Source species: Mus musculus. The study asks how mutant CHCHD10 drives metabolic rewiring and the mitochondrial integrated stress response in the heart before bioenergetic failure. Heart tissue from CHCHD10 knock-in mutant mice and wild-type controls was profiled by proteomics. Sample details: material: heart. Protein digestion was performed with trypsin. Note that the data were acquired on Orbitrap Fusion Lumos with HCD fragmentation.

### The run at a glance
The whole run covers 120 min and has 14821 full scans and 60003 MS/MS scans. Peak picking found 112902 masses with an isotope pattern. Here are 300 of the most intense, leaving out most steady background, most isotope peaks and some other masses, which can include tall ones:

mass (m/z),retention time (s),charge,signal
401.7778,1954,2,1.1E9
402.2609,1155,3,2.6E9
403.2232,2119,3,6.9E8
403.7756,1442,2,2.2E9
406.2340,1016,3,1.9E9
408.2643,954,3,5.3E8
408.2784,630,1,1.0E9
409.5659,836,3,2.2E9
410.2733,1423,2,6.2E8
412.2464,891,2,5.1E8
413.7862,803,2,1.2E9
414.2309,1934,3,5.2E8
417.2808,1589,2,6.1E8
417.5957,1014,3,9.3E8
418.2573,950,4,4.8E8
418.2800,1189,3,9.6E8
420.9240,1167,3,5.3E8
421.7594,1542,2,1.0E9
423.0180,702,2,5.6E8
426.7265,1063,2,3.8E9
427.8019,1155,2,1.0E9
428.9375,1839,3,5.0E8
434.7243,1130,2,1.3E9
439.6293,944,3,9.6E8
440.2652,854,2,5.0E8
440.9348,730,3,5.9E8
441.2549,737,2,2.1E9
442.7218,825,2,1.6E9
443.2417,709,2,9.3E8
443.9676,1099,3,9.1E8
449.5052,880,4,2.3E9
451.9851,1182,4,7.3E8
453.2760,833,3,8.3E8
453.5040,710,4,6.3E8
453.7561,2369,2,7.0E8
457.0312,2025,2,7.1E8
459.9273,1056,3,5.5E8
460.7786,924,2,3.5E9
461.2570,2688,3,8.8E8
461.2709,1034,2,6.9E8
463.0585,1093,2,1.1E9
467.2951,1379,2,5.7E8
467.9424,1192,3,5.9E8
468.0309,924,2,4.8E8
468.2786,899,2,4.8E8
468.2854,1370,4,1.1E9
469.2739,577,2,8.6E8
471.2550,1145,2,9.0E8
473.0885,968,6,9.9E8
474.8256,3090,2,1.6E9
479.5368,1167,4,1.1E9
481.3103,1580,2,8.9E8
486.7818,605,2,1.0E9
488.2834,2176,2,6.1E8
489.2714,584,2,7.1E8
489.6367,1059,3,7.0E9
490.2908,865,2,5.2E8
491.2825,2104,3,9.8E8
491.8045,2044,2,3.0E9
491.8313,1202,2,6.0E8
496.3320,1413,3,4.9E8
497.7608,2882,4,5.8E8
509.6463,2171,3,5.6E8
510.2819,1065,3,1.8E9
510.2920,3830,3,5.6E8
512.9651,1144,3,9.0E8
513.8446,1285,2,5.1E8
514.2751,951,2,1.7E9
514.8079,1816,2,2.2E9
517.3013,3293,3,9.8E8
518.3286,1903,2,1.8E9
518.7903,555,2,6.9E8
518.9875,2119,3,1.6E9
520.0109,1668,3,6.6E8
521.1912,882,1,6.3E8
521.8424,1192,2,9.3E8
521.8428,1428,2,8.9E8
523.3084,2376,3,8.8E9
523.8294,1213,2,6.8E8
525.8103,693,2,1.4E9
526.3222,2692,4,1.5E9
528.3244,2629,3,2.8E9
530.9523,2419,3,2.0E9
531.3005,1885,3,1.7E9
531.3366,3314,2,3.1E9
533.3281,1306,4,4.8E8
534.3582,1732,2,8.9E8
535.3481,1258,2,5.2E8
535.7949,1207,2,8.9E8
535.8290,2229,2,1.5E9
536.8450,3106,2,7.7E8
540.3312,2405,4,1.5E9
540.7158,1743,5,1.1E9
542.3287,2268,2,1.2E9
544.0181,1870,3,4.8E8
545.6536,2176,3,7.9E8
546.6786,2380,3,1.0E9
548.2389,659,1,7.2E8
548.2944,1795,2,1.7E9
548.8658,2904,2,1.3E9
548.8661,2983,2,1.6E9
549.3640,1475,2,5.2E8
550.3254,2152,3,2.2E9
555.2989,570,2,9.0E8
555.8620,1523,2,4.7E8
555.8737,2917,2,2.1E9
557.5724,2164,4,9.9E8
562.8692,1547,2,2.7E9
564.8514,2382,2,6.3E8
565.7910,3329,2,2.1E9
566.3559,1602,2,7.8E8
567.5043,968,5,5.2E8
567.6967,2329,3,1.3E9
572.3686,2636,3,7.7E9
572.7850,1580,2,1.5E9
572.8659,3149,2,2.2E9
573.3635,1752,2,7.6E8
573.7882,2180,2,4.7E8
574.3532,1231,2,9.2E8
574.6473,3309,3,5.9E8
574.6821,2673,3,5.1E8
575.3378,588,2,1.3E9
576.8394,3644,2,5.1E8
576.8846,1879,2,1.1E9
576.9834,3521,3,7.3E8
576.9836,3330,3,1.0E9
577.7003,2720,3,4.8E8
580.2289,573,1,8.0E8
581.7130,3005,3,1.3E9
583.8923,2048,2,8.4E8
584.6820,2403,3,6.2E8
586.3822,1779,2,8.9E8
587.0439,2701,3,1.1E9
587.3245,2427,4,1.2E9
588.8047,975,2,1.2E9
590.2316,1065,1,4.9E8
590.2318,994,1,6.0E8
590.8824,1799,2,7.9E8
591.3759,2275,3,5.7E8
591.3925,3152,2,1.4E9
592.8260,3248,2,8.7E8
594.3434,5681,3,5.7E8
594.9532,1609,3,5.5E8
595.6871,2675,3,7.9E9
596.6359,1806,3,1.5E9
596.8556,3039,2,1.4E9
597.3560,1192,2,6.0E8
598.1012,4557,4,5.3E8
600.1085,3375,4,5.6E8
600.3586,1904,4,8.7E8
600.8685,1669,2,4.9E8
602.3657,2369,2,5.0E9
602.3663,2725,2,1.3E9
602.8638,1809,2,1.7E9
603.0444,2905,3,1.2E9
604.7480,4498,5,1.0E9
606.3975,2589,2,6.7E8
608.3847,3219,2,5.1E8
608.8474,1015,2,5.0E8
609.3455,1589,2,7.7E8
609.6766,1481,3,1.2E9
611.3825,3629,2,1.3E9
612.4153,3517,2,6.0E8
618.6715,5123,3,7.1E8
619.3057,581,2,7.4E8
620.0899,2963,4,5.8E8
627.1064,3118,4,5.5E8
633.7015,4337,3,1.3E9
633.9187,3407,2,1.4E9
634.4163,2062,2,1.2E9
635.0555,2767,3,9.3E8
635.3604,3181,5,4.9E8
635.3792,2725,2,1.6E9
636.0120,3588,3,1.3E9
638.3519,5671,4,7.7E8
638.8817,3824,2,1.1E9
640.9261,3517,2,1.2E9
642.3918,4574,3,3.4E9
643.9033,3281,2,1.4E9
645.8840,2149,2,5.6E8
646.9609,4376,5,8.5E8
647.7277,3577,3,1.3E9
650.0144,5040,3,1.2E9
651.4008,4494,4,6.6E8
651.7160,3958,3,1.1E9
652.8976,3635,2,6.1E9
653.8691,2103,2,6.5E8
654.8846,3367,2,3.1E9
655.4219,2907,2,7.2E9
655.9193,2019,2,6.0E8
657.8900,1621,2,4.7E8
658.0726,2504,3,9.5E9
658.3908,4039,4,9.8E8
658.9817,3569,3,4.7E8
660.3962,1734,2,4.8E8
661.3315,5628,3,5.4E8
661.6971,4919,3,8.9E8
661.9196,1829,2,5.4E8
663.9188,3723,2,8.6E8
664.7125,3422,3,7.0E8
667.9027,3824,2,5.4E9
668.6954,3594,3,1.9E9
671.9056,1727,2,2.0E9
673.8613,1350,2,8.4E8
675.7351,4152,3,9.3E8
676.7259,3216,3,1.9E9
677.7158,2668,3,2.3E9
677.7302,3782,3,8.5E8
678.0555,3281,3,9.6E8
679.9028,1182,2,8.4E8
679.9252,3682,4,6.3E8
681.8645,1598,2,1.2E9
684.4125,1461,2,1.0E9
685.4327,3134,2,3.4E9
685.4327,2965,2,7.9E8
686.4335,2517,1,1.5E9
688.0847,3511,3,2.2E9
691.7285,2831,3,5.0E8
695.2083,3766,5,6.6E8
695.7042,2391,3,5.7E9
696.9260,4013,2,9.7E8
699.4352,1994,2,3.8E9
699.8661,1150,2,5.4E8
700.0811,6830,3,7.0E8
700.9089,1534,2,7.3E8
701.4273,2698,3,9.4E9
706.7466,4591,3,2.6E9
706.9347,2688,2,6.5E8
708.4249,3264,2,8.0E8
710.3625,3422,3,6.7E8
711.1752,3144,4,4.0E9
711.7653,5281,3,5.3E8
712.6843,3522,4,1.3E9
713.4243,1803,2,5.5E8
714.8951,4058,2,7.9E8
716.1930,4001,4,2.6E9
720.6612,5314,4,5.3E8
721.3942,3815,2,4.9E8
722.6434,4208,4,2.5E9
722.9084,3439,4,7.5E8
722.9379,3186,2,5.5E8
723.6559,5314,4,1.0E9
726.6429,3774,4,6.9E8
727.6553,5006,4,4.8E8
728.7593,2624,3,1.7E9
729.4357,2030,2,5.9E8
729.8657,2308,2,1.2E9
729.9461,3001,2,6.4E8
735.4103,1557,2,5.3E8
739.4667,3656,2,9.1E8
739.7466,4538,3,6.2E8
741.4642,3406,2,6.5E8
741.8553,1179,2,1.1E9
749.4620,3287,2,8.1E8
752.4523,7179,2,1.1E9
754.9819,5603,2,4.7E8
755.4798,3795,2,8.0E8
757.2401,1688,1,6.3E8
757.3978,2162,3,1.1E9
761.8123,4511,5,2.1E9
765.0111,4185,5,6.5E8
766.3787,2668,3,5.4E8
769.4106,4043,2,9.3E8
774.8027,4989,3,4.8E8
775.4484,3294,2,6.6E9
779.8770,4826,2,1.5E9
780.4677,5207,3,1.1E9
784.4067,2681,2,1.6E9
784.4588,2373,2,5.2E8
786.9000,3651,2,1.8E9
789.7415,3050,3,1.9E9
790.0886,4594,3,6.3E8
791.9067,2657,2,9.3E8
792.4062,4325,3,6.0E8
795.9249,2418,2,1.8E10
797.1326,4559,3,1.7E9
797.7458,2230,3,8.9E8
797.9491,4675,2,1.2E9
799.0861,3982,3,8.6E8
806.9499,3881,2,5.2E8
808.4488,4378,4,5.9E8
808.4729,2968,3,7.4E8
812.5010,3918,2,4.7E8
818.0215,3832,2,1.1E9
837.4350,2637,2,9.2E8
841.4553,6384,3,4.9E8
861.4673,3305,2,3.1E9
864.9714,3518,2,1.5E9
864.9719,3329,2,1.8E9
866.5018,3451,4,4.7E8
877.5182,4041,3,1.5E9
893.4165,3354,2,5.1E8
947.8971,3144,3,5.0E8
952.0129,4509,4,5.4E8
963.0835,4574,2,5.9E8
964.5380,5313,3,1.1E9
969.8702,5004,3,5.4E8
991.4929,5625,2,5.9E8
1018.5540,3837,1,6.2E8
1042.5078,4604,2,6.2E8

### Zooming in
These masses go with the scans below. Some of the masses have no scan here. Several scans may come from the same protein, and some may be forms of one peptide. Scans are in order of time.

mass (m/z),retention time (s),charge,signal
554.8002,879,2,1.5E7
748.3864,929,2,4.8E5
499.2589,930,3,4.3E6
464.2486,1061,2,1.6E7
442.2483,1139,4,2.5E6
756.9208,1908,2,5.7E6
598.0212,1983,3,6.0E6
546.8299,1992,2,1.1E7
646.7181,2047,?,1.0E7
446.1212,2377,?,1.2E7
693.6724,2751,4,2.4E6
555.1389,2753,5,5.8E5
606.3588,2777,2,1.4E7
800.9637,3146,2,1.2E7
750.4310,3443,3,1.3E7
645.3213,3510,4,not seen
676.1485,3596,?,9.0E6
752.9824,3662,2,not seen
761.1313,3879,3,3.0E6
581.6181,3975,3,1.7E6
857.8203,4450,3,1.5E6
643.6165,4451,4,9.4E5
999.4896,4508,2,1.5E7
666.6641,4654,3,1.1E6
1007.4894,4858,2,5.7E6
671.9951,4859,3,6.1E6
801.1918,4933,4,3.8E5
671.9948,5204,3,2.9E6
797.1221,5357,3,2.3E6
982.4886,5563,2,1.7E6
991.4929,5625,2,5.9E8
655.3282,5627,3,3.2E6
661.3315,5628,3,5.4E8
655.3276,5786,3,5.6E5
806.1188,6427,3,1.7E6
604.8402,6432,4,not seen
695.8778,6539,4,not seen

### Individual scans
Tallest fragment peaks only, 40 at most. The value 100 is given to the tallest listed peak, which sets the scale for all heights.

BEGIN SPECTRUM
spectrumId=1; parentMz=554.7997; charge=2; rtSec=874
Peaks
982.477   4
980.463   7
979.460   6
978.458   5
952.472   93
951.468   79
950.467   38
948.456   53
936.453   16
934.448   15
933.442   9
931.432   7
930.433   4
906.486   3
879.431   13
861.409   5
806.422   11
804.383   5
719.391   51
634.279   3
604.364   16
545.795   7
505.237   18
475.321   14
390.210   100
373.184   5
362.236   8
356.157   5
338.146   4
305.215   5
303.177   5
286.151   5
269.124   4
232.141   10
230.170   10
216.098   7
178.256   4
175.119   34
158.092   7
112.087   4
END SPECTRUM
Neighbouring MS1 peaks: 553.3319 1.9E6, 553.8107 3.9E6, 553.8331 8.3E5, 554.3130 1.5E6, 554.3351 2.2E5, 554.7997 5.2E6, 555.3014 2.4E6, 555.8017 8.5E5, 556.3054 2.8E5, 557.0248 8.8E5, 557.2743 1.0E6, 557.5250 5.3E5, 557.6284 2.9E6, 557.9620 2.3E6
Proposed sequence: [+304.2071]-GLEDSQR (99%)
Protein: Inhibitor of carbonic anhydrase (Inhca, Q9DBD0)
Identified fragments:
112.087  imm R-NH3
158.092  y1-NH3
175.119  y1
216.098  int. SQ
286.151  y2-NH3
303.177  y2
305.215  tag ion
362.236  b1
373.184  y3-NH3
390.210  y3
475.321  b2
505.237  y4
545.795  parent-H2O++
604.364  b3
634.279  y5
719.391  b4
806.422  b5

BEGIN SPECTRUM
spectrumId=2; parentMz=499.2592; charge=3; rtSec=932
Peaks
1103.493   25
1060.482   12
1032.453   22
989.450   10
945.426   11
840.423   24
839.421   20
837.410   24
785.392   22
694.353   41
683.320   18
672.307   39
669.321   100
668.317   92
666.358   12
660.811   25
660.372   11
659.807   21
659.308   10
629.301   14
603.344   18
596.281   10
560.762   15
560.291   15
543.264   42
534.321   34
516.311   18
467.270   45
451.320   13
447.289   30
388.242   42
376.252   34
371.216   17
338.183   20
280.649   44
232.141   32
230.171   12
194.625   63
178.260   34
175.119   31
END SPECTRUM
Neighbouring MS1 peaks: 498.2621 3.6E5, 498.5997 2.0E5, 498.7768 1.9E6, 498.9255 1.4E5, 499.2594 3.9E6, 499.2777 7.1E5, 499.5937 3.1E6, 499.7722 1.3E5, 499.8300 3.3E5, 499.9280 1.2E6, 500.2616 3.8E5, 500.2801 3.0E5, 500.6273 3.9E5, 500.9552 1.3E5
Proposed sequence: [+304.2071]-AASC[+57.0215]LEGDRGR (99%)
Protein: 6-phosphogluconolactonase (Pgls, Q9CQ60)
Identified fragments:
175.119  y1
194.625  y3++
232.141  y2
280.649  y5++
371.216  y3-NH3
376.252  b1
388.242  y3
447.289  b2
516.311  b3-H2O
534.321  b3
543.264  y5-NH3
560.291  y5
560.762  y10++
666.358  a4
672.307  y6-NH3
694.353  b4
785.392  y7-NH3
945.426  y8-NH3
1032.453  y9-NH3
1103.493  y10-NH3

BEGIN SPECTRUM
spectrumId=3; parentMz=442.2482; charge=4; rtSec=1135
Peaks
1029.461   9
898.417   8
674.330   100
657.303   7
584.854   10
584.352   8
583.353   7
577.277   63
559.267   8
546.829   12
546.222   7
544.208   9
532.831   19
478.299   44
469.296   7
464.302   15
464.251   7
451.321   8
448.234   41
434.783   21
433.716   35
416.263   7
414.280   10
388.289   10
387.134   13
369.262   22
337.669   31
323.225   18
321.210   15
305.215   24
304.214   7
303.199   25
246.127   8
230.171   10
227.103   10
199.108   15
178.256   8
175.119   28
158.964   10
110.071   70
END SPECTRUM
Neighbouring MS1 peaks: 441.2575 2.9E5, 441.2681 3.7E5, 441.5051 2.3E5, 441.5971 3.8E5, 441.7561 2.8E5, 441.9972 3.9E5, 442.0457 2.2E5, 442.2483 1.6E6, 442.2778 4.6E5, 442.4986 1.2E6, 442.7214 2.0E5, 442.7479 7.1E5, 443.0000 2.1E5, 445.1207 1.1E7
Proposed sequence: [+304.2071]-K[+304.2071]MSHPEC[+57.0215]IR (99%)
Protein: Inhibitor of carbonic anhydrase (Inhca, Q9DBD0)
Identified fragments:
110.071  imm H
175.119  y1
199.108  int. PE-CO
227.103  int. PE
305.215  tag ion
337.669  y5++
369.262  b1++
387.134  int. PEC[+57.0215]
434.783  b2++
448.234  y3
469.296  b3-H2O++
478.299  b3++
546.829  b4++
559.267  y4-H2O
577.277  y4
657.303  y5-NH3
674.330  y5
898.417  y7
1029.461  y8

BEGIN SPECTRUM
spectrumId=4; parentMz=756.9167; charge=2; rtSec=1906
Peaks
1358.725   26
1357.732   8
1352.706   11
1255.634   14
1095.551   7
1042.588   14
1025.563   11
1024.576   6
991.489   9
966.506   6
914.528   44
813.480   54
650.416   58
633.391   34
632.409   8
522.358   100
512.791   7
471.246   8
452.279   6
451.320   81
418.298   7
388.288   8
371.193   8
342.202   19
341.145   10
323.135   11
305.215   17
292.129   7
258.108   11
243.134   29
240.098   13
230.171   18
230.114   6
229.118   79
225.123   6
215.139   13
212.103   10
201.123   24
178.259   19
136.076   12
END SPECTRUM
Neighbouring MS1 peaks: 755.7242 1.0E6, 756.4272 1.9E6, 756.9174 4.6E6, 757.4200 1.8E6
Proposed sequence: VELEQTYQAK[+304.2071] (99%)
Protein: Lamin-B2 (Lmnb2, P21619)
Identified fragments:
136.076  imm Y
201.123  a2
212.103  int. QT-H2O
215.139  int. EL-CO
225.123  int. EL-H2O
229.118  b2
230.114  int. QT
240.098  int. EQ-H2O
243.134  int. EL
258.108  int. EQ
292.129  int. YQ
305.215  tag ion
342.202  b3
371.193  int. LEQ
451.320  y1
471.246  b4
512.791  y6-H2O++
522.358  y2
632.409  y3-H2O
633.391  y3-NH3
650.416  y3
813.480  y4
914.528  y5
1024.576  y6-H2O
1025.563  y6-NH3
1042.588  y6

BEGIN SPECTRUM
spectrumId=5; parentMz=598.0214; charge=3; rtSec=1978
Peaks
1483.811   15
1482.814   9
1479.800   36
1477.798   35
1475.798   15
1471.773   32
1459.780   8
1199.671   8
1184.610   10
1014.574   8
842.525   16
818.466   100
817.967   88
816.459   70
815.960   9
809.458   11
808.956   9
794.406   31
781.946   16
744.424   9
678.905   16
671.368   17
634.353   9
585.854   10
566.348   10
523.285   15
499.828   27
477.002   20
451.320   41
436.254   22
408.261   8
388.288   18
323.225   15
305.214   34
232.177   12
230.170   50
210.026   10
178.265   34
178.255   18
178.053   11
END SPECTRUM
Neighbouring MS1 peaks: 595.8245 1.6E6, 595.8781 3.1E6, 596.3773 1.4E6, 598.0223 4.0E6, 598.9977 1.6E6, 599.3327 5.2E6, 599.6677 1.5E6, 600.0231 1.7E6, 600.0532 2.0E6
Proposed sequence: [+304.2071]-MSVGDK[+304.2071]DK[+304.2071] (99%)
Protein: Quinone oxidoreductase (Cryz, P47199)
Identified fragments:
305.214  tag ion
408.261  a1
436.254  b1
451.320  y1
499.828  y3++
523.285  b2
566.348  y2
585.854  y5++
671.368  b7++
678.905  y7++
794.406  b5

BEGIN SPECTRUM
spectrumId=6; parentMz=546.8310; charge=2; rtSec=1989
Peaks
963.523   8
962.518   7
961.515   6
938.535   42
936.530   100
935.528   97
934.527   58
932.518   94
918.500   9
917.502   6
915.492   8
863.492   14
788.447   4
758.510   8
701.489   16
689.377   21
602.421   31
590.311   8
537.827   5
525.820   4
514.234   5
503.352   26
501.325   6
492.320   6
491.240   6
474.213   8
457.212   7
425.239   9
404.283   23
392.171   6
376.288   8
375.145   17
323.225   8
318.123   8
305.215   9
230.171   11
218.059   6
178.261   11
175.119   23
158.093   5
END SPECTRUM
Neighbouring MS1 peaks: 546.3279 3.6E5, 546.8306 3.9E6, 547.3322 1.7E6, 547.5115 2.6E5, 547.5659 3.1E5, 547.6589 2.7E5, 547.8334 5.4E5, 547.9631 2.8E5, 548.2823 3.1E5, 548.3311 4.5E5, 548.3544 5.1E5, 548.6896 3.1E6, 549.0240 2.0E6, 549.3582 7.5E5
Proposed sequence: [+304.2071]-VVVVGC[+57.0215]R (99%)
Protein: Quinone oxidoreductase (Cryz, P47199)
Identified fragments:
158.093  y1-NH3
175.119  y1
305.215  tag ion
318.123  y2-NH3
375.145  y3-NH3
376.288  a1
392.171  y3
404.283  b1
474.213  y4-NH3
491.240  y4
503.352  b2
537.827  parent-H2O++
590.311  y5
602.421  b3
689.377  y6
701.489  b4
758.510  b5

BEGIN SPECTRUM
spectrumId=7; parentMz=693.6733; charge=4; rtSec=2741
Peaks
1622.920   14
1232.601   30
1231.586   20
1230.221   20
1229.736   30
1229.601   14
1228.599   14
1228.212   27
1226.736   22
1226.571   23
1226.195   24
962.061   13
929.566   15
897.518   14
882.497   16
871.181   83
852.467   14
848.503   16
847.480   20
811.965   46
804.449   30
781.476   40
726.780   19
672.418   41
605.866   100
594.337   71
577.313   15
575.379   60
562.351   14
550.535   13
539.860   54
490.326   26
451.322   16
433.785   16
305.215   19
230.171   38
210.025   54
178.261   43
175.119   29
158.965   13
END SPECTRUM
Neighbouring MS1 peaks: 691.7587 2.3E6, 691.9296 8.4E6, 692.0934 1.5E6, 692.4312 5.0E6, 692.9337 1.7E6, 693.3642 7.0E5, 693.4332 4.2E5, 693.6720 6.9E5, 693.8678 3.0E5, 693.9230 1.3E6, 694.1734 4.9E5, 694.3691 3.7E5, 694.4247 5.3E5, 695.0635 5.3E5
Proposed sequence: [+304.2071]-EK[+304.2071]IVAPISDSPK[+304.2071]PPPQR (99%)
Protein: 6-phosphogluconolactonase (Pgls, Q9CQ60)
Identified fragments:
175.119  y1
305.215  tag ion
433.785  b2++
490.326  b3++
539.860  b4++
562.351  y7++
575.379  b5++
577.313  y5-NH3
594.337  y5
605.866  y8++
726.780  b12+++
781.476  b9++
811.965  y12++
847.480  y13++
1226.736  b15-NH3++
1622.920  y12

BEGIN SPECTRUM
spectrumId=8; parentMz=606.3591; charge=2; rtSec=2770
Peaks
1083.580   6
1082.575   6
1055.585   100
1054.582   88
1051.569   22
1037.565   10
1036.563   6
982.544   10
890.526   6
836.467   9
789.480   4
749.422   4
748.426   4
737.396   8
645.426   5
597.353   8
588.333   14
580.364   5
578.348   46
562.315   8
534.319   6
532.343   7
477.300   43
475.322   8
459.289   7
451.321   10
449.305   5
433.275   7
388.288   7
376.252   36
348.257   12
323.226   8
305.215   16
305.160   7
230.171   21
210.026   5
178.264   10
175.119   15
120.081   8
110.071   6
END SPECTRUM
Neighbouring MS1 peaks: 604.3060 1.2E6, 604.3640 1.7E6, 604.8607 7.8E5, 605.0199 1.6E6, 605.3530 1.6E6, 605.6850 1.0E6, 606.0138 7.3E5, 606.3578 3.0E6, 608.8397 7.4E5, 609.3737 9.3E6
Proposed sequence: [+304.2071]-AVGLSGTFR (99%)
Protein: Collagen alpha-1(XVIII) chain (Col18a1, P39061)
Identified fragments:
120.081  imm F
175.119  y1
305.160  y2-NH3
305.215  tag ion
348.257  a1
376.252  b1
475.322  b2
532.343  b3
597.353  parent-H2O++
645.426  b4
737.396  y7
789.480  b6
836.467  y8
890.526  b7

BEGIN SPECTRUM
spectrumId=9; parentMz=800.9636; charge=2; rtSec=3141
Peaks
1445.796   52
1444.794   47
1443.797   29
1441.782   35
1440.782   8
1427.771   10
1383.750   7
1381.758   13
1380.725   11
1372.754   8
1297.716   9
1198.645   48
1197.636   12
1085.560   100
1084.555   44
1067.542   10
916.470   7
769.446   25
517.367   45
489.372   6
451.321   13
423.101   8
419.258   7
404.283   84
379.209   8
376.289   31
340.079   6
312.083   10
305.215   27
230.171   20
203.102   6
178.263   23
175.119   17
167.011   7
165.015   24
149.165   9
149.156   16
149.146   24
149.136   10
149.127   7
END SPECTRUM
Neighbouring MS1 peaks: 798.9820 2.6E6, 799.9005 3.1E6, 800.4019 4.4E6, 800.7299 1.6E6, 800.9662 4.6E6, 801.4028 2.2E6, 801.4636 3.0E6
Proposed sequence: [+304.2071]-VLPAGGPAVTC[+57.0215]VR (90%)
Protein: Inhibitor of carbonic anhydrase (Inhca, Q9DBD0)
Identified fragments:
175.119  y1
305.215  tag ion
376.289  a1
404.283  b1
489.372  a2
517.367  b2
916.470  y9
1084.555  y11
1197.636  y12

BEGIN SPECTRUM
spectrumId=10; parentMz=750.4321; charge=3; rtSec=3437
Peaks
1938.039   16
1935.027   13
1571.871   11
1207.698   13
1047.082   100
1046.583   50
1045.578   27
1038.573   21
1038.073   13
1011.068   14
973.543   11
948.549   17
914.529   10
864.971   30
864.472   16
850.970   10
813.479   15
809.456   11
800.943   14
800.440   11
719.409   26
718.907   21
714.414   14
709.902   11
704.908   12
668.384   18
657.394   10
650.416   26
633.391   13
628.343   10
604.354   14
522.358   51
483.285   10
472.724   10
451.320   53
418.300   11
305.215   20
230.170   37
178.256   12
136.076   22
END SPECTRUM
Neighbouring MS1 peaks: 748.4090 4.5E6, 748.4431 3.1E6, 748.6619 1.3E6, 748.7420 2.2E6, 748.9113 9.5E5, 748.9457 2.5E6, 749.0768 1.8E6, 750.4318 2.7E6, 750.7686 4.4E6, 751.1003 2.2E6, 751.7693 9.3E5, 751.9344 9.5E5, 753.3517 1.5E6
Relative to scan 4, this peptide measures about 736.46 Da heavier. The peaks in common include scan 4's y1, y2, y3, y4 and y5. Moved by the same mass: scan 4's b4 to 1207.698 (b7 here).
Proposed sequence: [+304.2071]-LYRVELEQTYQAK[+304.2071] (99%)
Protein: Lamin-B2 (Lmnb2, P21619)
Identified fragments:
136.076  imm Y
305.215  tag ion
418.300  b1
451.320  y1
522.358  y2
604.354  b7++
633.391  y3-NH3
650.416  y3
668.384  b8++
709.902  b9-H2O++
718.907  b9++
719.409  b9++ iso1
800.440  b10++
800.943  b10++ iso1
813.479  y4
864.472  b11++
864.971  b11++ iso1
914.529  y5
948.549  b5-NH3
1207.698  b7

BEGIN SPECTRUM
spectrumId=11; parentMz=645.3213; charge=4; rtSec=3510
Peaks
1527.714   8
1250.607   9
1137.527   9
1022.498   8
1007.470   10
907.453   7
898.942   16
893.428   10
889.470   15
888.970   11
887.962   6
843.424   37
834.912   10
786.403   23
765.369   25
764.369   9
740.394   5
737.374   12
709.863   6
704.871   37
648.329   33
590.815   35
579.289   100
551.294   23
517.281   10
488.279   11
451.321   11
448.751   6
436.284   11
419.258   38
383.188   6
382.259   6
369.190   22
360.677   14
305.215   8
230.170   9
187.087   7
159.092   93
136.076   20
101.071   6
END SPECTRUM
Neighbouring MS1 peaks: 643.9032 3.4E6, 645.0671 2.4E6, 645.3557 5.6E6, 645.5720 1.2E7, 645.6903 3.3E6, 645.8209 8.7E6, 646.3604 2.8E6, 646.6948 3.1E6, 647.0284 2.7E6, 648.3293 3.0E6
Proposed sequence: [+304.2071]-NC[+57.0215]WQNYLDFHRC[+57.0215]EK[+304.2071] (99%)
Protein: Cytochrome c oxidase subunit 6B1 (Cox6b1, P56391)
Identified fragments:
101.071  imm Q
136.076  imm Y
159.092  imm W
305.215  tag ion
419.258  b1
448.751  y4++
451.321  y1
517.281  y5++
551.294  a2
579.289  b2
590.815  y6++
648.329  y7++
704.871  y8++
737.374  a3
740.394  y3
765.369  b3
786.403  y9++
834.912  y10-NH3++
843.424  y10++
893.428  b4
898.942  y11-NH3++
907.453  y11++
1007.470  b5
1527.714  b9-H2O

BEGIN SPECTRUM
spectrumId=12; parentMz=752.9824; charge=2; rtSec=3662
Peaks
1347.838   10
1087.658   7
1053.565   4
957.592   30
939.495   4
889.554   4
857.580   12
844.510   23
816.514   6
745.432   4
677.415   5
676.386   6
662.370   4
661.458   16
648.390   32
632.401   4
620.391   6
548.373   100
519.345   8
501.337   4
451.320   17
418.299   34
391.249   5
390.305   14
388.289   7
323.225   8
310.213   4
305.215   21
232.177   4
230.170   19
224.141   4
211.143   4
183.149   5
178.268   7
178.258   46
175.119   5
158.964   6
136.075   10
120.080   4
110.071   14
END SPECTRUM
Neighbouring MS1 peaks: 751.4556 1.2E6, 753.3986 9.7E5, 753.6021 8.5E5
Proposed sequence: [+304.2071]-LTEPVIPK[+304.2071] (99%)
Protein: Lysosomal acid phosphatase (Acp2, P24638)
Identified fragments:
183.149  int. IP-CO
211.143  int. IP
305.215  tag ion
310.213  int. PVI
390.305  a1
418.299  b1
451.320  y1
501.337  b2-H2O
519.345  b2
548.373  y2
620.391  a3
648.390  b3
661.458  y3
816.514  a5
844.510  b5
857.580  y5
957.592  b6

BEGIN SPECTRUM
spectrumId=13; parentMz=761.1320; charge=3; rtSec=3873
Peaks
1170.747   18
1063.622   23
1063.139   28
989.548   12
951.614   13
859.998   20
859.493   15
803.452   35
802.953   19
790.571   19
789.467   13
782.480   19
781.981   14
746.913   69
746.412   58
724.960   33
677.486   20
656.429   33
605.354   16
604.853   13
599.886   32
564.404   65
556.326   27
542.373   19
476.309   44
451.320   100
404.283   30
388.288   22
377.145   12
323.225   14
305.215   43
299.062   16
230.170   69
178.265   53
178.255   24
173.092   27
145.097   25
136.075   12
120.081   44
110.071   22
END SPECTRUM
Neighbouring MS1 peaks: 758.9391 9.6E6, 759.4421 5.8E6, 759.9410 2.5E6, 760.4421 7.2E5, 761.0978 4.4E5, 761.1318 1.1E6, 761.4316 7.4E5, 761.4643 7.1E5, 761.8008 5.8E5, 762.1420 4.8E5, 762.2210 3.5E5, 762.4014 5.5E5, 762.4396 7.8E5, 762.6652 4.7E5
Proposed sequence: [+304.2071]-VK[+304.2071]DC[+57.0215]PPADLIIK[+304.2071] (99%)
Protein: Glutathione S-transferase theta-1 (Gstt1, Q64471)
Identified fragments:
305.215  tag ion
404.283  b1
451.320  y1
476.309  b3++
556.326  b4++
564.404  y2
604.853  b5++
605.354  b5++ iso1
677.486  y3
746.412  b8++
746.913  b8++ iso1
790.571  y4
802.953  b9++
803.452  b9++ iso1
859.493  b10++
859.998  b10++ iso1
951.614  b3
1170.747  y8

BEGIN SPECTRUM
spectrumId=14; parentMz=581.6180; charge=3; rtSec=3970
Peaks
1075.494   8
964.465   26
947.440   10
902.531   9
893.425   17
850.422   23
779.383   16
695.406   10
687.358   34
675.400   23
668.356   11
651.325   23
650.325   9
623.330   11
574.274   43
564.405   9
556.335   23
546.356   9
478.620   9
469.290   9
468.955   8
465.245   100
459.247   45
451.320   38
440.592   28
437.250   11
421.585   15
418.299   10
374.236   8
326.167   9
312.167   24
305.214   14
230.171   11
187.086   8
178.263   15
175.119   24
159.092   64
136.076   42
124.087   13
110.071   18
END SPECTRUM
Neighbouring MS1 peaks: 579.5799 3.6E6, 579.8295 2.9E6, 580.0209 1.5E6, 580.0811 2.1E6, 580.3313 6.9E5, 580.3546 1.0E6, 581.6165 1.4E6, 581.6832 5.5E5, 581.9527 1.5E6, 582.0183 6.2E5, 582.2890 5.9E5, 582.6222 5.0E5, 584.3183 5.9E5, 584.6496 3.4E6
Proposed sequence: [+304.2071]-C[+57.0215]WQNYLDFHR (99%)
Protein: Cytochrome c oxidase subunit 6B1 (Cox6b1, P56391)
Identified fragments:
110.071  imm H
136.076  imm Y
159.092  imm W
175.119  y1
305.214  tag ion
437.250  a1
459.247  y3
465.245  b1
574.274  y4
623.330  a2
651.325  b2
687.358  y5
779.383  b3
850.422  y6
893.425  b4
947.440  y7-NH3
964.465  y7
1075.494  y8-NH3

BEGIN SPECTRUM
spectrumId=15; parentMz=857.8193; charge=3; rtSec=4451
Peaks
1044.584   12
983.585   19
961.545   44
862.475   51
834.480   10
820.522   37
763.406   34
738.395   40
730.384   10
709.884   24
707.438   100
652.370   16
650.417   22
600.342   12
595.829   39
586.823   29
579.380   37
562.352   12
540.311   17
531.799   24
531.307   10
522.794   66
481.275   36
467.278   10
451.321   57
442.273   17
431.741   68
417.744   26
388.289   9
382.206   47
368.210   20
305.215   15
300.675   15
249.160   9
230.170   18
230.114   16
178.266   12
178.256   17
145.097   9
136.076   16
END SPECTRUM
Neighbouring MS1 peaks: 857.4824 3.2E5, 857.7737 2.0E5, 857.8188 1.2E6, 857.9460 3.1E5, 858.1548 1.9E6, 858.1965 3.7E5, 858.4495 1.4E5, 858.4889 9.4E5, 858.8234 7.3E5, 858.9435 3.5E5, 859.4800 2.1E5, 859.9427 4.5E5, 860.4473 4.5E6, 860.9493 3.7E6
Proposed sequence: [+304.2071]-HTGYVVTQLDGLYLGAQK[+304.2071] (99%)
Protein: Phospholipase B-like 1 (Plbd1, Q8VCI0)
Identified fragments:
136.076  imm Y
230.114  int. TQ
300.675  b3++
305.215  tag ion
382.206  b4++
431.741  b5++
442.273  b1
451.321  y1
481.275  b6++
522.794  b7-H2O++
531.799  b7++
562.352  y2-NH3
579.380  y2
586.823  b8-H2O++
595.829  b8++
600.342  b3
650.417  y3
652.370  b9++
707.438  y4
709.884  b10++
738.395  b11++
763.406  b4
820.522  y5
834.480  a5
862.475  b5
961.545  b6
983.585  y6
1044.584  b7-H2O

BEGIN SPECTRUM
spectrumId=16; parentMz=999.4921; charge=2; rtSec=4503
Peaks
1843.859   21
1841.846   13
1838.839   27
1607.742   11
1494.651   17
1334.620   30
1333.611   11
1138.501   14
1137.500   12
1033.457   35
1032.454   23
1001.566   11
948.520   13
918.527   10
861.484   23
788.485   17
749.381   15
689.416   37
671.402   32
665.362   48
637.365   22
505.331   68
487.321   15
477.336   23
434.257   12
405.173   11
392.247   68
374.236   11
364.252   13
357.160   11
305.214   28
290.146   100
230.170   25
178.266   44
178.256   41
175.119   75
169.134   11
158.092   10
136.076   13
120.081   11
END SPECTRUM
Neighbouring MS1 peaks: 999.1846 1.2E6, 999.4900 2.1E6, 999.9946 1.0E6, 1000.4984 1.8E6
Proposed sequence: [+304.2071]-SLC[+57.0215]PVSW[+15.9949]VSAWDDR (35%); or [+304.2071]-SLC[+57.0215]PVSWVSAW[+15.9949]DDR (35%); or another sequence or form (30%)
The fragments leave the site open.
Protein: Cytochrome c oxidase subunit 6B1 (Cox6b1, P56391), if the peptide is right
Identified fragments, assuming the first:
158.092  y1-NH3
175.119  y1
290.146  y2
305.214  tag ion
357.160  int. C[+57.0215]PV
364.252  a1
392.247  b1
405.173  y3
477.336  a2
487.321  b2-H2O
505.331  b2
637.365  a3
665.362  b3
861.484  b5
948.520  b6
1032.454  y8-H2O
1137.500  y9
1138.501  y9 iso1
1333.611  y11

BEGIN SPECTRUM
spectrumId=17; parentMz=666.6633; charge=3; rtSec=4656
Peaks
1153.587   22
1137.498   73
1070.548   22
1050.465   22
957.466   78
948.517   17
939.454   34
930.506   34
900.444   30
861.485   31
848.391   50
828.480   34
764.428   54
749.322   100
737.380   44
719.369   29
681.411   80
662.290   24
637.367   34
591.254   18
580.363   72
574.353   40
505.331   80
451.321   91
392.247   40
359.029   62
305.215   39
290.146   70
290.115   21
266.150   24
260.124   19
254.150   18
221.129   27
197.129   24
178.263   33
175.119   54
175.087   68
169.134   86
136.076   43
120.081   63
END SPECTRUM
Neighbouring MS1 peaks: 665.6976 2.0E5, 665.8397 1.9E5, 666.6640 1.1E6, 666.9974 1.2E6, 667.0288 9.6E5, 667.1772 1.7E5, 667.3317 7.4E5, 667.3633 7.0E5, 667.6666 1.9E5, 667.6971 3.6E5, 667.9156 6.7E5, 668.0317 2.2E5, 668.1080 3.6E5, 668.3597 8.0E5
Proposed sequence: [+304.2071]-SLC[+57.0215]PVSW[+15.9949]VSAWDDR (90%)
Protein: Cytochrome c oxidase subunit 6B1 (Cox6b1, P56391)
Identified fragments:
175.119  y1
290.146  y2
305.215  tag ion
392.247  b1
505.331  b2
591.254  y4
637.367  a3
662.290  y5
749.322  y6
848.391  y7
861.485  b5
930.506  b6-H2O
948.517  b6
1050.465  y8
1137.498  y9

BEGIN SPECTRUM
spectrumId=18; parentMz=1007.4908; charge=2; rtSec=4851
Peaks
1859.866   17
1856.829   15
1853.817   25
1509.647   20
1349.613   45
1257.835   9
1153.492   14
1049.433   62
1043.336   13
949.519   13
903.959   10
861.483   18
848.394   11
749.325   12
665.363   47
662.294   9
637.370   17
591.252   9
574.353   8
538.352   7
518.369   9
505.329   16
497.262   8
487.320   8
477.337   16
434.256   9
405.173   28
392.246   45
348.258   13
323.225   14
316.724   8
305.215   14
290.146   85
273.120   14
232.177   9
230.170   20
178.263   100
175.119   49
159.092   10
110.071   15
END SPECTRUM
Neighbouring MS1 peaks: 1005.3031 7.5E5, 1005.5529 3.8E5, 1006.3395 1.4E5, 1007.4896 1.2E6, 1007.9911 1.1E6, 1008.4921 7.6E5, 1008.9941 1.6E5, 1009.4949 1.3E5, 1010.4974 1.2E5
Relative to scan 17, the neutral mass is about 16.00 Da heavier. Shared peaks include scan 17's b2, b5, y1, y2, y4, y5, y6 and y7. Shifted by that mass: that scan's y9 to 1153.492.
Proposed sequence: [+304.2071]-SLC[+57.0215]PVSW[+31.9898]VSAWDDR (90%)
Protein: Cytochrome c oxidase subunit 6B1 (Cox6b1, P56391)
Identified fragments:
159.092  imm W
175.119  y1
273.120  y2-NH3
290.146  y2
305.215  tag ion
392.246  b1
405.173  y3
477.337  a2
487.320  b2-H2O
505.329  b2
591.252  y4
637.370  a3
662.294  y5
665.363  b3
749.325  y6
848.394  y7
861.483  b5
1049.433  y8-NH3
1153.492  y9
1349.613  y11
1509.647  y12

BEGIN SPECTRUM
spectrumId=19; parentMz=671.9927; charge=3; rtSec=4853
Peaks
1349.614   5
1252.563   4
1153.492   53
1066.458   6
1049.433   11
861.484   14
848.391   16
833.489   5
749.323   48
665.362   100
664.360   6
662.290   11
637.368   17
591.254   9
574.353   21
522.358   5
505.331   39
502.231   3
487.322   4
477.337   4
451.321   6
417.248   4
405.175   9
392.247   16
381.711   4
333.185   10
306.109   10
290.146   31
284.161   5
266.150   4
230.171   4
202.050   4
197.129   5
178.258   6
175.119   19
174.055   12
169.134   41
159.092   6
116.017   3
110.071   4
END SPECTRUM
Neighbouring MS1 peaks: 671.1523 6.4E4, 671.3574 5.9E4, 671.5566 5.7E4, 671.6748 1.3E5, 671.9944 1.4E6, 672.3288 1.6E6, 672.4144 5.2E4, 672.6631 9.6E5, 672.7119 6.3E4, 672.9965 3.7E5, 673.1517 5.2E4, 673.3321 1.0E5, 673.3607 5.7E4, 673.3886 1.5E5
The same neutral mass as scan 18, in a different charge state and at about the same time. Recurring here: that scan's y2, y3, y4, y5, y6, y7, y9 and y11.
Proposed sequence: [+304.2071]-SLC[+57.0215]PVSW[+31.9898]VSAWDDR (90%)
Protein: Cytochrome c oxidase subunit 6B1 (Cox6b1, P56391)
Identified fragments:
159.092  imm W
169.134  int. PV-CO
175.119  y1
197.129  int. PV
266.150  int. PVS-H2O
284.161  int. PVS
290.146  y2
306.109  int. SW[+31.9898]
392.247  b1
405.175  y3
477.337  a2
487.322  b2-H2O
502.231  int. PVSW[+31.9898]
505.331  b2
591.254  y4
637.368  a3
662.290  y5
665.362  b3
749.323  y6
833.489  a5
848.391  y7
861.484  b5
1049.433  y8-NH3
1066.458  y8
1153.492  y9
1252.563  y10
1349.614  y11

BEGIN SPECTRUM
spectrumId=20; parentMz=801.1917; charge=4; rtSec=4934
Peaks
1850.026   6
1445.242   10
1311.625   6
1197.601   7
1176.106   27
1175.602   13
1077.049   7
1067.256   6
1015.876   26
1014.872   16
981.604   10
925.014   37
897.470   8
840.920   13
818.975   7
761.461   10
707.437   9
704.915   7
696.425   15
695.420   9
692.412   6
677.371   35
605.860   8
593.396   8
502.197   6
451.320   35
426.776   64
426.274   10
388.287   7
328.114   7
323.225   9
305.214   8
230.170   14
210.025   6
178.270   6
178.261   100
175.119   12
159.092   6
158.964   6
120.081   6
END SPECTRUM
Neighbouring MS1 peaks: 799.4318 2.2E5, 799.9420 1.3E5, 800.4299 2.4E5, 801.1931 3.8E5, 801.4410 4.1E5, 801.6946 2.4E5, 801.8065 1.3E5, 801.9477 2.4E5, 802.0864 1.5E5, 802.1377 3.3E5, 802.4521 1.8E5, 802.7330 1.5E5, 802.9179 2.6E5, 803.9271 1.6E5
Proposed sequence: [+304.2071]-K[+304.2071]DPTGMDPDDIWQLSSSLK[+304.2071]R (90%)
Protein: Signal peptidase complex subunit 2 (Spcs2, Q9CYN2)
Identified fragments:
159.092  imm W
175.119  y1
305.214  tag ion
328.114  int. DPD
426.776  b2++
502.197  int. PTGMD
677.371  b7++
704.915  y9++
761.461  y10++
818.975  y11++
840.920  b10++
897.470  b11++
925.014  y13++
981.604  y6
1175.602  y18++
1176.106  y18++ iso1

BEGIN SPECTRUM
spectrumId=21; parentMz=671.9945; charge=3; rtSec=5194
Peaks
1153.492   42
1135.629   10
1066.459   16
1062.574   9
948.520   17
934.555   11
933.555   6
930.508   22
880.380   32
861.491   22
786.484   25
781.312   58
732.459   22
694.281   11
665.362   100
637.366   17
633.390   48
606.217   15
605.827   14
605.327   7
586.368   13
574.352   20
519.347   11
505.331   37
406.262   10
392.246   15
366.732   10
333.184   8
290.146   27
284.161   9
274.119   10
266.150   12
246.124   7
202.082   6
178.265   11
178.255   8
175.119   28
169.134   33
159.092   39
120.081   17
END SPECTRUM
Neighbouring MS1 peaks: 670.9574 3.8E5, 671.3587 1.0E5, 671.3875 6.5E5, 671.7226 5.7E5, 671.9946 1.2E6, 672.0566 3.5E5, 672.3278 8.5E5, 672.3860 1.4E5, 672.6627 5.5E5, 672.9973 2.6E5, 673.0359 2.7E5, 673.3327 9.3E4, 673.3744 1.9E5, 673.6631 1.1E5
Same neutral mass as scan 18, at another charge, but 6 min later. A modification may sit on another residue here, which would move the fragments between the two sites. The peaks in common include scan 18's b1, b2, b3, b5, y1, y2 and y9.
Proposed sequence: [+304.2071]-SLC[+57.0215]PVSWVSAW[+31.9898]DDR (85%); or another sequence or form (15%)
Protein: Cytochrome c oxidase subunit 6B1 (Cox6b1, P56391)
Identified fragments:
159.092  imm W
175.119  y1
246.124  int. SW-CO
266.150  int. PVS-H2O
274.119  int. SW
284.161  int. PVS
290.146  y2
392.246  b1
505.331  b2
606.217  y4-NH3
637.366  a3
665.362  b3
694.281  y5
781.312  y6
861.491  b5
880.380  y7
930.508  b6-H2O
948.520  b6
1066.459  y8
1153.492  y9

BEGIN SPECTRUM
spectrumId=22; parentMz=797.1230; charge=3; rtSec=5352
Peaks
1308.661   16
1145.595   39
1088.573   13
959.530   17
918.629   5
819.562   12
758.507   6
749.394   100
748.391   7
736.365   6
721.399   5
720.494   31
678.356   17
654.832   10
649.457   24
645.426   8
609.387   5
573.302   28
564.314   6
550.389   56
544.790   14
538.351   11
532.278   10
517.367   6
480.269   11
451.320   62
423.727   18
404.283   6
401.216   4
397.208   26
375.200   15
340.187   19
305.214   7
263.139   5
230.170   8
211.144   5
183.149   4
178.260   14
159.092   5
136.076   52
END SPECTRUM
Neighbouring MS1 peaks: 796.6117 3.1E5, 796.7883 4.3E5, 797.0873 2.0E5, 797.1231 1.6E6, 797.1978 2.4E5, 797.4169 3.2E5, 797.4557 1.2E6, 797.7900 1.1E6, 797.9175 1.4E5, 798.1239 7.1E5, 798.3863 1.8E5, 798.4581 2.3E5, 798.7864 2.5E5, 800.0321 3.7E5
Proposed sequence: [+304.2071]-C[+57.0215]VNAPLEGYYVVAVVK[+304.2071] (99%)
Protein: Inhibitor of carbonic anhydrase (Inhca, Q9DBD0)
Identified fragments:
136.076  imm Y
183.149  int. PL-CO
211.144  int. PL
263.139  int. YV
305.214  tag ion
340.187  int. PLE
397.208  int. PLEG
451.320  y1
550.389  y2
564.314  b2
649.457  y3
678.356  b3
720.494  y4
721.399  a4
749.394  b4
819.562  y5
918.629  y6
959.530  b6
1088.573  b7
1145.595  b8
1308.661  b9

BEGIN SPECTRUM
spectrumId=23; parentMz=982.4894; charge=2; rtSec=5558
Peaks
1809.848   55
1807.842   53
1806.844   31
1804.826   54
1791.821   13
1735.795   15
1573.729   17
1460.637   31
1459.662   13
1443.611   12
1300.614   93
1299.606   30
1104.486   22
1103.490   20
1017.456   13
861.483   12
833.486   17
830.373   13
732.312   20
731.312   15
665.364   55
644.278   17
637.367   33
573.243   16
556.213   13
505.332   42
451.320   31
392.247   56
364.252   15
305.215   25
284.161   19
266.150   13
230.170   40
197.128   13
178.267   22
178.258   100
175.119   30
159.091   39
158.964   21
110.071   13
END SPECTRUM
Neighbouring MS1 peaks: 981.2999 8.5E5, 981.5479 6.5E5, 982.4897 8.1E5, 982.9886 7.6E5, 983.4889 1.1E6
Proposed sequence: [+304.2071]-SLC[+57.0215]PVSWVSAWD[-18.0106]DR (45%); or [+304.2071]-SLC[+57.0215]PVSWVSAWDD[-18.0106]R (45%)
The fragments leave the site open.
Protein: Cytochrome c oxidase subunit 6B1 (Cox6b1, P56391)
Identified fragments, assuming the first:
159.091  imm W
175.119  y1
266.150  int. PVS-H2O
284.161  int. PVS
305.215  tag ion
364.252  a1
392.247  b1
505.332  b2
556.213  y4-NH3
573.243  y4
637.367  a3
644.278  y5
665.364  b3
731.312  y6
830.373  y7
833.486  a5
861.483  b5
1103.490  y9
1104.486  y9 iso1
1299.606  y11

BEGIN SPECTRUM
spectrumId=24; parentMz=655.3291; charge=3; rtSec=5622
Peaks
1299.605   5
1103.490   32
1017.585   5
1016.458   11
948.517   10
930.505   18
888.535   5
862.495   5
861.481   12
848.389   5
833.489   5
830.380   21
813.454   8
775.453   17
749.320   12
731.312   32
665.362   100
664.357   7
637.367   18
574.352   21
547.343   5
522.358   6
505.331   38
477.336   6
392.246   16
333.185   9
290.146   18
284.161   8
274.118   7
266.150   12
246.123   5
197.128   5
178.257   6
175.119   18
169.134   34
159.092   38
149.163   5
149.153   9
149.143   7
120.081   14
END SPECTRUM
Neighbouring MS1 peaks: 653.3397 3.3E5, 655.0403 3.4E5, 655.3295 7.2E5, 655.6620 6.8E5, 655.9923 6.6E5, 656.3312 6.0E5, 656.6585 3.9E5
Compared with scan 17, the neutral mass is about 34.00 Da lighter. Shared peaks include that scan's b1, b2, b5, b6, y1 and y2. Shifted by that mass: scan 17's y8 to 1016.458, y9 to 1103.490.
Proposed sequence: [+304.2071]-SLC[+57.0215]PVSWVSAWD[-18.0106]DR (55%); or [+304.2071]-SLC[+57.0215]PVSWVS[-18.0106]AWDDR (30%); or another sequence or form (15%)
The fragments leave the site open.
Protein: Cytochrome c oxidase subunit 6B1 (Cox6b1, P56391)
Identified fragments, assuming the first:
159.092  imm W
169.134  int. PV-CO
175.119  y1
197.128  int. PV
246.123  int. SW-CO
266.150  int. PVS-H2O
274.118  int. SW
284.161  int. PVS
290.146  y2
392.246  b1
477.336  a2
505.331  b2
637.367  a3
665.362  b3
731.312  y6
830.380  y7
833.489  a5
861.481  b5
930.505  b6-H2O
948.517  b6
1016.458  y8
1103.490  y9
1299.605  y11

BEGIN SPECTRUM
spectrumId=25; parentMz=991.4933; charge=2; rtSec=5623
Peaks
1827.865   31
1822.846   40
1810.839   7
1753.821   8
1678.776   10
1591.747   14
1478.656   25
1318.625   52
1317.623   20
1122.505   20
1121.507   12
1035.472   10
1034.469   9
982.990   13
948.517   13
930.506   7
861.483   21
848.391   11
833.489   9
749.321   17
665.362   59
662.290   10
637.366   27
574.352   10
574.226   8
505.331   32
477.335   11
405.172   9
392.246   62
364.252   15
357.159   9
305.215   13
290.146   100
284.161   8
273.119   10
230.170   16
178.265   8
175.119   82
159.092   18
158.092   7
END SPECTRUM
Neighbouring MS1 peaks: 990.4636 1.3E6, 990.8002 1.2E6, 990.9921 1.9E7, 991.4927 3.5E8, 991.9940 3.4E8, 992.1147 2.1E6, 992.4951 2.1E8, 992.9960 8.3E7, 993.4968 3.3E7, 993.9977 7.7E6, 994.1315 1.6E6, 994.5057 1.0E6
Relative to scan 17, this peptide measures about 16.00 Da lighter. The peaks in common include that scan's b2, b5, b6, y1, y2, y5, y6 and y7. Shifted by that mass: scan 17's y8 to 1034.469, y9 to 1121.507.
Proposed sequence: [+304.2071]-SLC[+57.0215]PVSWVSAWDDR (99%)
Protein: Cytochrome c oxidase subunit 6B1 (Cox6b1, P56391)
Identified fragments:
158.092  y1-NH3
159.092  imm W
175.119  y1
273.119  y2-NH3
284.161  int. PVS
290.146  y2
305.215  tag ion
357.159  int. C[+57.0215]PV
364.252  a1
392.246  b1
405.172  y3
477.335  a2
505.331  b2
574.226  y4-NH3
637.366  a3
662.290  y5
665.362  b3
749.321  y6
833.489  a5
848.391  y7
861.483  b5
930.506  b6-H2O
948.517  b6
1034.469  y8
1035.472  y8 iso1
1121.507  y9
1317.623  y11

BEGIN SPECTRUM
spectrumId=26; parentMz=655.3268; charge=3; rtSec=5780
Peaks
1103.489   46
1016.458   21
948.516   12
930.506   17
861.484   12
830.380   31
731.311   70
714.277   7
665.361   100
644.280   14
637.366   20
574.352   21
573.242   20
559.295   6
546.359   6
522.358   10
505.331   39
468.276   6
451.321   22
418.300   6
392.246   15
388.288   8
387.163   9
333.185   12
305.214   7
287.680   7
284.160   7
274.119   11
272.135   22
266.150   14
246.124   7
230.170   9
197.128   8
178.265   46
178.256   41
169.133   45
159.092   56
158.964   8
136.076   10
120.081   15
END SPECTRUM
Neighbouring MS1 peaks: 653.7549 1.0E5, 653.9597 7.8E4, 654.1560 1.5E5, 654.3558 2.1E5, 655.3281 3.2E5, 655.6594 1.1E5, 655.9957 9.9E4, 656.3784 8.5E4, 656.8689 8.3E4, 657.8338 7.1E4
Against scan 25, this peptide measures about 18.01 Da lighter. Shared peaks include scan 25's b1, b2, b3, b5 and b6. Shifted by that mass: scan 25's y2 to 272.135, y3 to 387.163, y5 to 644.280, y6 to 731.311, y7 to 830.380.
Proposed sequence: [+304.2071]-SLC[+57.0215]PVSWVSAWDD[-18.0106]R (85%); or another sequence or form (15%)
Protein: Cytochrome c oxidase subunit 6B1 (Cox6b1, P56391)
Identified fragments:
159.092  imm W
169.133  int. PV-CO
197.128  int. PV
246.124  int. SW-CO
266.150  int. PVS-H2O
272.135  y2
274.119  int. SW
284.160  int. PVS
305.214  tag ion
387.163  y3
392.246  b1
505.331  b2
573.242  y4
637.366  a3
644.280  y5
665.361  b3
731.311  y6
830.380  y7
861.484  b5
930.506  b6-H2O
948.516  b6
1016.458  y8
1103.489  y9

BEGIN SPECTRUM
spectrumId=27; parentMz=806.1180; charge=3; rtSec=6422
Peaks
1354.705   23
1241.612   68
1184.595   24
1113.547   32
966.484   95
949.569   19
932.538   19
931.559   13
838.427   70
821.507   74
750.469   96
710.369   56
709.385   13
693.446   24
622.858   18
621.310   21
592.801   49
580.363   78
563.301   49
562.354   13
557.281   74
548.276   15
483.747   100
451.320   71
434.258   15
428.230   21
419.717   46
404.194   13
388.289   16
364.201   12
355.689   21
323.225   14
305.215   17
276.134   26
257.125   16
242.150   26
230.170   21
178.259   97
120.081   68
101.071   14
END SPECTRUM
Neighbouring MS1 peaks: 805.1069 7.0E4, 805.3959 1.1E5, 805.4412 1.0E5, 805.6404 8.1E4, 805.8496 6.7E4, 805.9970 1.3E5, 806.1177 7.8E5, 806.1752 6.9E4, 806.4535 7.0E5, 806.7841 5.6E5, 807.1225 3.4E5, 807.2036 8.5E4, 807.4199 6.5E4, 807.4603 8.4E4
Proposed sequence: [+304.2071]-EEFQQFAGLLQAGIEK[+304.2071] (99%)
Protein: Quinone oxidoreductase (Cryz, P47199)
Identified fragments:
101.071  imm Q
120.081  imm F
242.150  int. LQ
257.125  int. QQ
276.134  int. FQ
305.215  tag ion
404.194  int. FQQ
434.258  b1
451.320  y1
562.354  y2-H2O
563.301  b2
580.363  y2
693.446  y3
710.369  b3
750.469  y4
821.507  y5
838.427  b4
931.559  y6-H2O
932.538  y6-NH3
949.569  y6
966.484  b5
1113.547  b6
1184.595  b7
1241.612  b8
1354.705  b9

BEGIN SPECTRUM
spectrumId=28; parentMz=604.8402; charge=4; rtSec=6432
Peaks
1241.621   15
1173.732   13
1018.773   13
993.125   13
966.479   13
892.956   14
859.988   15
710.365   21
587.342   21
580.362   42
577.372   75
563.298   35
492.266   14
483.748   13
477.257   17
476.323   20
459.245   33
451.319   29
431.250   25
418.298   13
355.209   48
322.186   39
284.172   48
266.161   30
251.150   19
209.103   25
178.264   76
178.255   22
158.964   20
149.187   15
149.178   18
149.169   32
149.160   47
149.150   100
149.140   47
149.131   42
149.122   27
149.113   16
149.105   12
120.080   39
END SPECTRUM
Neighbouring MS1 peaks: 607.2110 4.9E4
The same neutral mass as scan 27, at another charge and at about the same time. Recurring here: that scan's b2, b3, b5, y1 and y2.
Proposed sequence: [+304.2071]-EEFQQFAGLLQAGIEK[+304.2071] (90%)
Protein: Quinone oxidoreductase (Cryz, P47199)
Identified fragments:
120.080  imm F
451.319  y1
563.298  b2
580.362  y2
710.365  b3
966.479  b5

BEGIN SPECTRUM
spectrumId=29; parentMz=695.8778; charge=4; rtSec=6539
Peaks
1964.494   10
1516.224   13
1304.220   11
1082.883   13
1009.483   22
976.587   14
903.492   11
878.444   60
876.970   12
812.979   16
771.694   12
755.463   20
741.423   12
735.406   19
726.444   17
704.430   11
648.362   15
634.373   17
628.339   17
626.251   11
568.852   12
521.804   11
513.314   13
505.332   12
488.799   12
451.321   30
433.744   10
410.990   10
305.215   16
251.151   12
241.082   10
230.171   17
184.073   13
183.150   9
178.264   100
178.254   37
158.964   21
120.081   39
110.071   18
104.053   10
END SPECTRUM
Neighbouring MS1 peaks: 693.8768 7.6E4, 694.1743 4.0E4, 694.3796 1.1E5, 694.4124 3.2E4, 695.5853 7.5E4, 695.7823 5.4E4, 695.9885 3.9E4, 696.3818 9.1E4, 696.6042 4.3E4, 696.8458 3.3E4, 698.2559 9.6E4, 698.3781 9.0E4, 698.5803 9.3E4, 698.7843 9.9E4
Proposed sequence: [+304.2071]-SLEEDMFDGLILHHLFQK[+304.2071] (99%)
Protein: Gamma-parvin (Parvg, Q9ERD8)
Identified fragments:
104.053  imm M
110.071  imm H
120.081  imm F
305.215  tag ion
451.321  y1
488.799  y5++
505.332  b2
634.373  b3
726.444  y3
755.463  y10++
812.979  y11++
878.444  b5
976.587  y5
1009.483  b6

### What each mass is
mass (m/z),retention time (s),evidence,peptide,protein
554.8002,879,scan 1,[+304.2071]-GLEDSQR,Inhca
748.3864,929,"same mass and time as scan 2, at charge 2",[+304.2071]-AASC[+57.0215]LEGDRGR,Pgls
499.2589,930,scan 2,[+304.2071]-AASC[+57.0215]LEGDRGR,Pgls
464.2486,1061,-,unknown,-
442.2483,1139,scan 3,[+304.2071]-K[+304.2071]MSHPEC[+57.0215]IR,Inhca
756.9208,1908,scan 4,VELEQTYQAK[+304.2071],Lmnb2
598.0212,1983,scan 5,[+304.2071]-MSVGDK[+304.2071]DK[+304.2071],Cryz
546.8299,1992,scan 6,[+304.2071]-VVVVGC[+57.0215]R,Cryz
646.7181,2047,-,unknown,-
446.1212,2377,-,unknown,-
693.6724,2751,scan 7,[+304.2071]-EK[+304.2071]IVAPISDSPK[+304.2071]PPPQR,Pgls
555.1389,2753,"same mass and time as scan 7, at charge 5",[+304.2071]-EK[+304.2071]IVAPISDSPK[+304.2071]PPPQR,Pgls
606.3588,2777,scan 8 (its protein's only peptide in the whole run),[+304.2071]-AVGLSGTFR,Col18a1 (rests on one peptide)
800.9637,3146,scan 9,[+304.2071]-VLPAGGPAVTC[+57.0215]VR,Inhca
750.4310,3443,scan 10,[+304.2071]-LYRVELEQTYQAK[+304.2071],Lmnb2
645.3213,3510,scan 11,[+304.2071]-NC[+57.0215]WQNYLDFHRC[+57.0215]EK[+304.2071],Cox6b1
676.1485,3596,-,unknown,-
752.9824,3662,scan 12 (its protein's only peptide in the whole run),[+304.2071]-LTEPVIPK[+304.2071],Acp2 (rests on one peptide)
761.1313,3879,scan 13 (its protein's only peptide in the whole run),[+304.2071]-VK[+304.2071]DC[+57.0215]PPADLIIK[+304.2071],Gstt1 (rests on one peptide)
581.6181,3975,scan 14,[+304.2071]-C[+57.0215]WQNYLDFHR,Cox6b1
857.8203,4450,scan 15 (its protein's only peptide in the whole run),[+304.2071]-HTGYVVTQLDGLYLGAQK[+304.2071],Plbd1 (rests on one peptide)
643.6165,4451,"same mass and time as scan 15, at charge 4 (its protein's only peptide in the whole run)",[+304.2071]-HTGYVVTQLDGLYLGAQK[+304.2071],Plbd1 (rests on one peptide)
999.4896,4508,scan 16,[+304.2071]-SLC[+57.0215]PVSW[+15.9949]VSAWDDR (only a guess),"Cox6b1, if the peptide is right"
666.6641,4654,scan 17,[+304.2071]-SLC[+57.0215]PVSW[+15.9949]VSAWDDR,Cox6b1
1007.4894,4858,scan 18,[+304.2071]-SLC[+57.0215]PVSW[+31.9898]VSAWDDR,Cox6b1
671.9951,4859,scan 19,[+304.2071]-SLC[+57.0215]PVSW[+31.9898]VSAWDDR,Cox6b1
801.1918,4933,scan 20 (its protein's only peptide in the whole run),[+304.2071]-K[+304.2071]DPTGMDPDDIWQLSSSLK[+304.2071]R,Spcs2 (rests on one peptide)
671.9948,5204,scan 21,[+304.2071]-SLC[+57.0215]PVSWVSAW[+31.9898]DDR,Cox6b1
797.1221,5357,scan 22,[+304.2071]-C[+57.0215]VNAPLEGYYVVAVVK[+304.2071],Inhca
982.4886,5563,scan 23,[+304.2071]-SLC[+57.0215]PVSWVSAWD[-18.0106]DR (site uncertain),Cox6b1
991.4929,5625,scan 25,[+304.2071]-SLC[+57.0215]PVSWVSAWDDR,Cox6b1
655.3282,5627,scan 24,[+304.2071]-SLC[+57.0215]PVSWVSAWD[-18.0106]DR (site uncertain),Cox6b1
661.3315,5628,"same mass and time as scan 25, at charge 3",[+304.2071]-SLC[+57.0215]PVSWVSAWDDR,Cox6b1
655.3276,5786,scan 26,[+304.2071]-SLC[+57.0215]PVSWVSAWDD[-18.0106]R,Cox6b1
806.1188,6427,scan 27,[+304.2071]-EEFQQFAGLLQAGIEK[+304.2071],Cryz
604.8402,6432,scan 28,[+304.2071]-EEFQQFAGLLQAGIEK[+304.2071],Cryz
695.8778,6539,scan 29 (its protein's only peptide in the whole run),[+304.2071]-SLEEDMFDGLILHHLFQK[+304.2071],Parvg (rests on one peptide)

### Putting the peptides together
- Scans 1, 3, 9 and 22: 4 peptides of Inhibitor of carbonic anhydrase (Inhca, Q9DBD0). These scans cover residues 48-69, 348-354 and 438-453 of its 700 residues.
- Scans 2 and 7: 2 peptides of 6-phosphogluconolactonase (Pgls, Q9CQ60). These scans cover residues 30-40 and 169-185 of its 257 residues.
- Scans 4 and 10: 2 peptides of Lamin-B2 (Lmnb2, P21619). These scans cover residues 251-263 of its 596 residues.
- Scans 5, 6, 27 and 28: 3 peptides of Quinone oxidoreductase (Cryz, P47199). These scans cover residues 211-218, 245-251 and 279-294 of its 331 residues.
- Scans 11, 14, 17, 18, 19, 21, 23, 24, 25 and 26: 3 peptides of Cytochrome c oxidase subunit 6B1 (Cox6b1, P56391). These scans cover residues 29-42 and 63-76 of its 86 residues. Scan 16 may belong here too.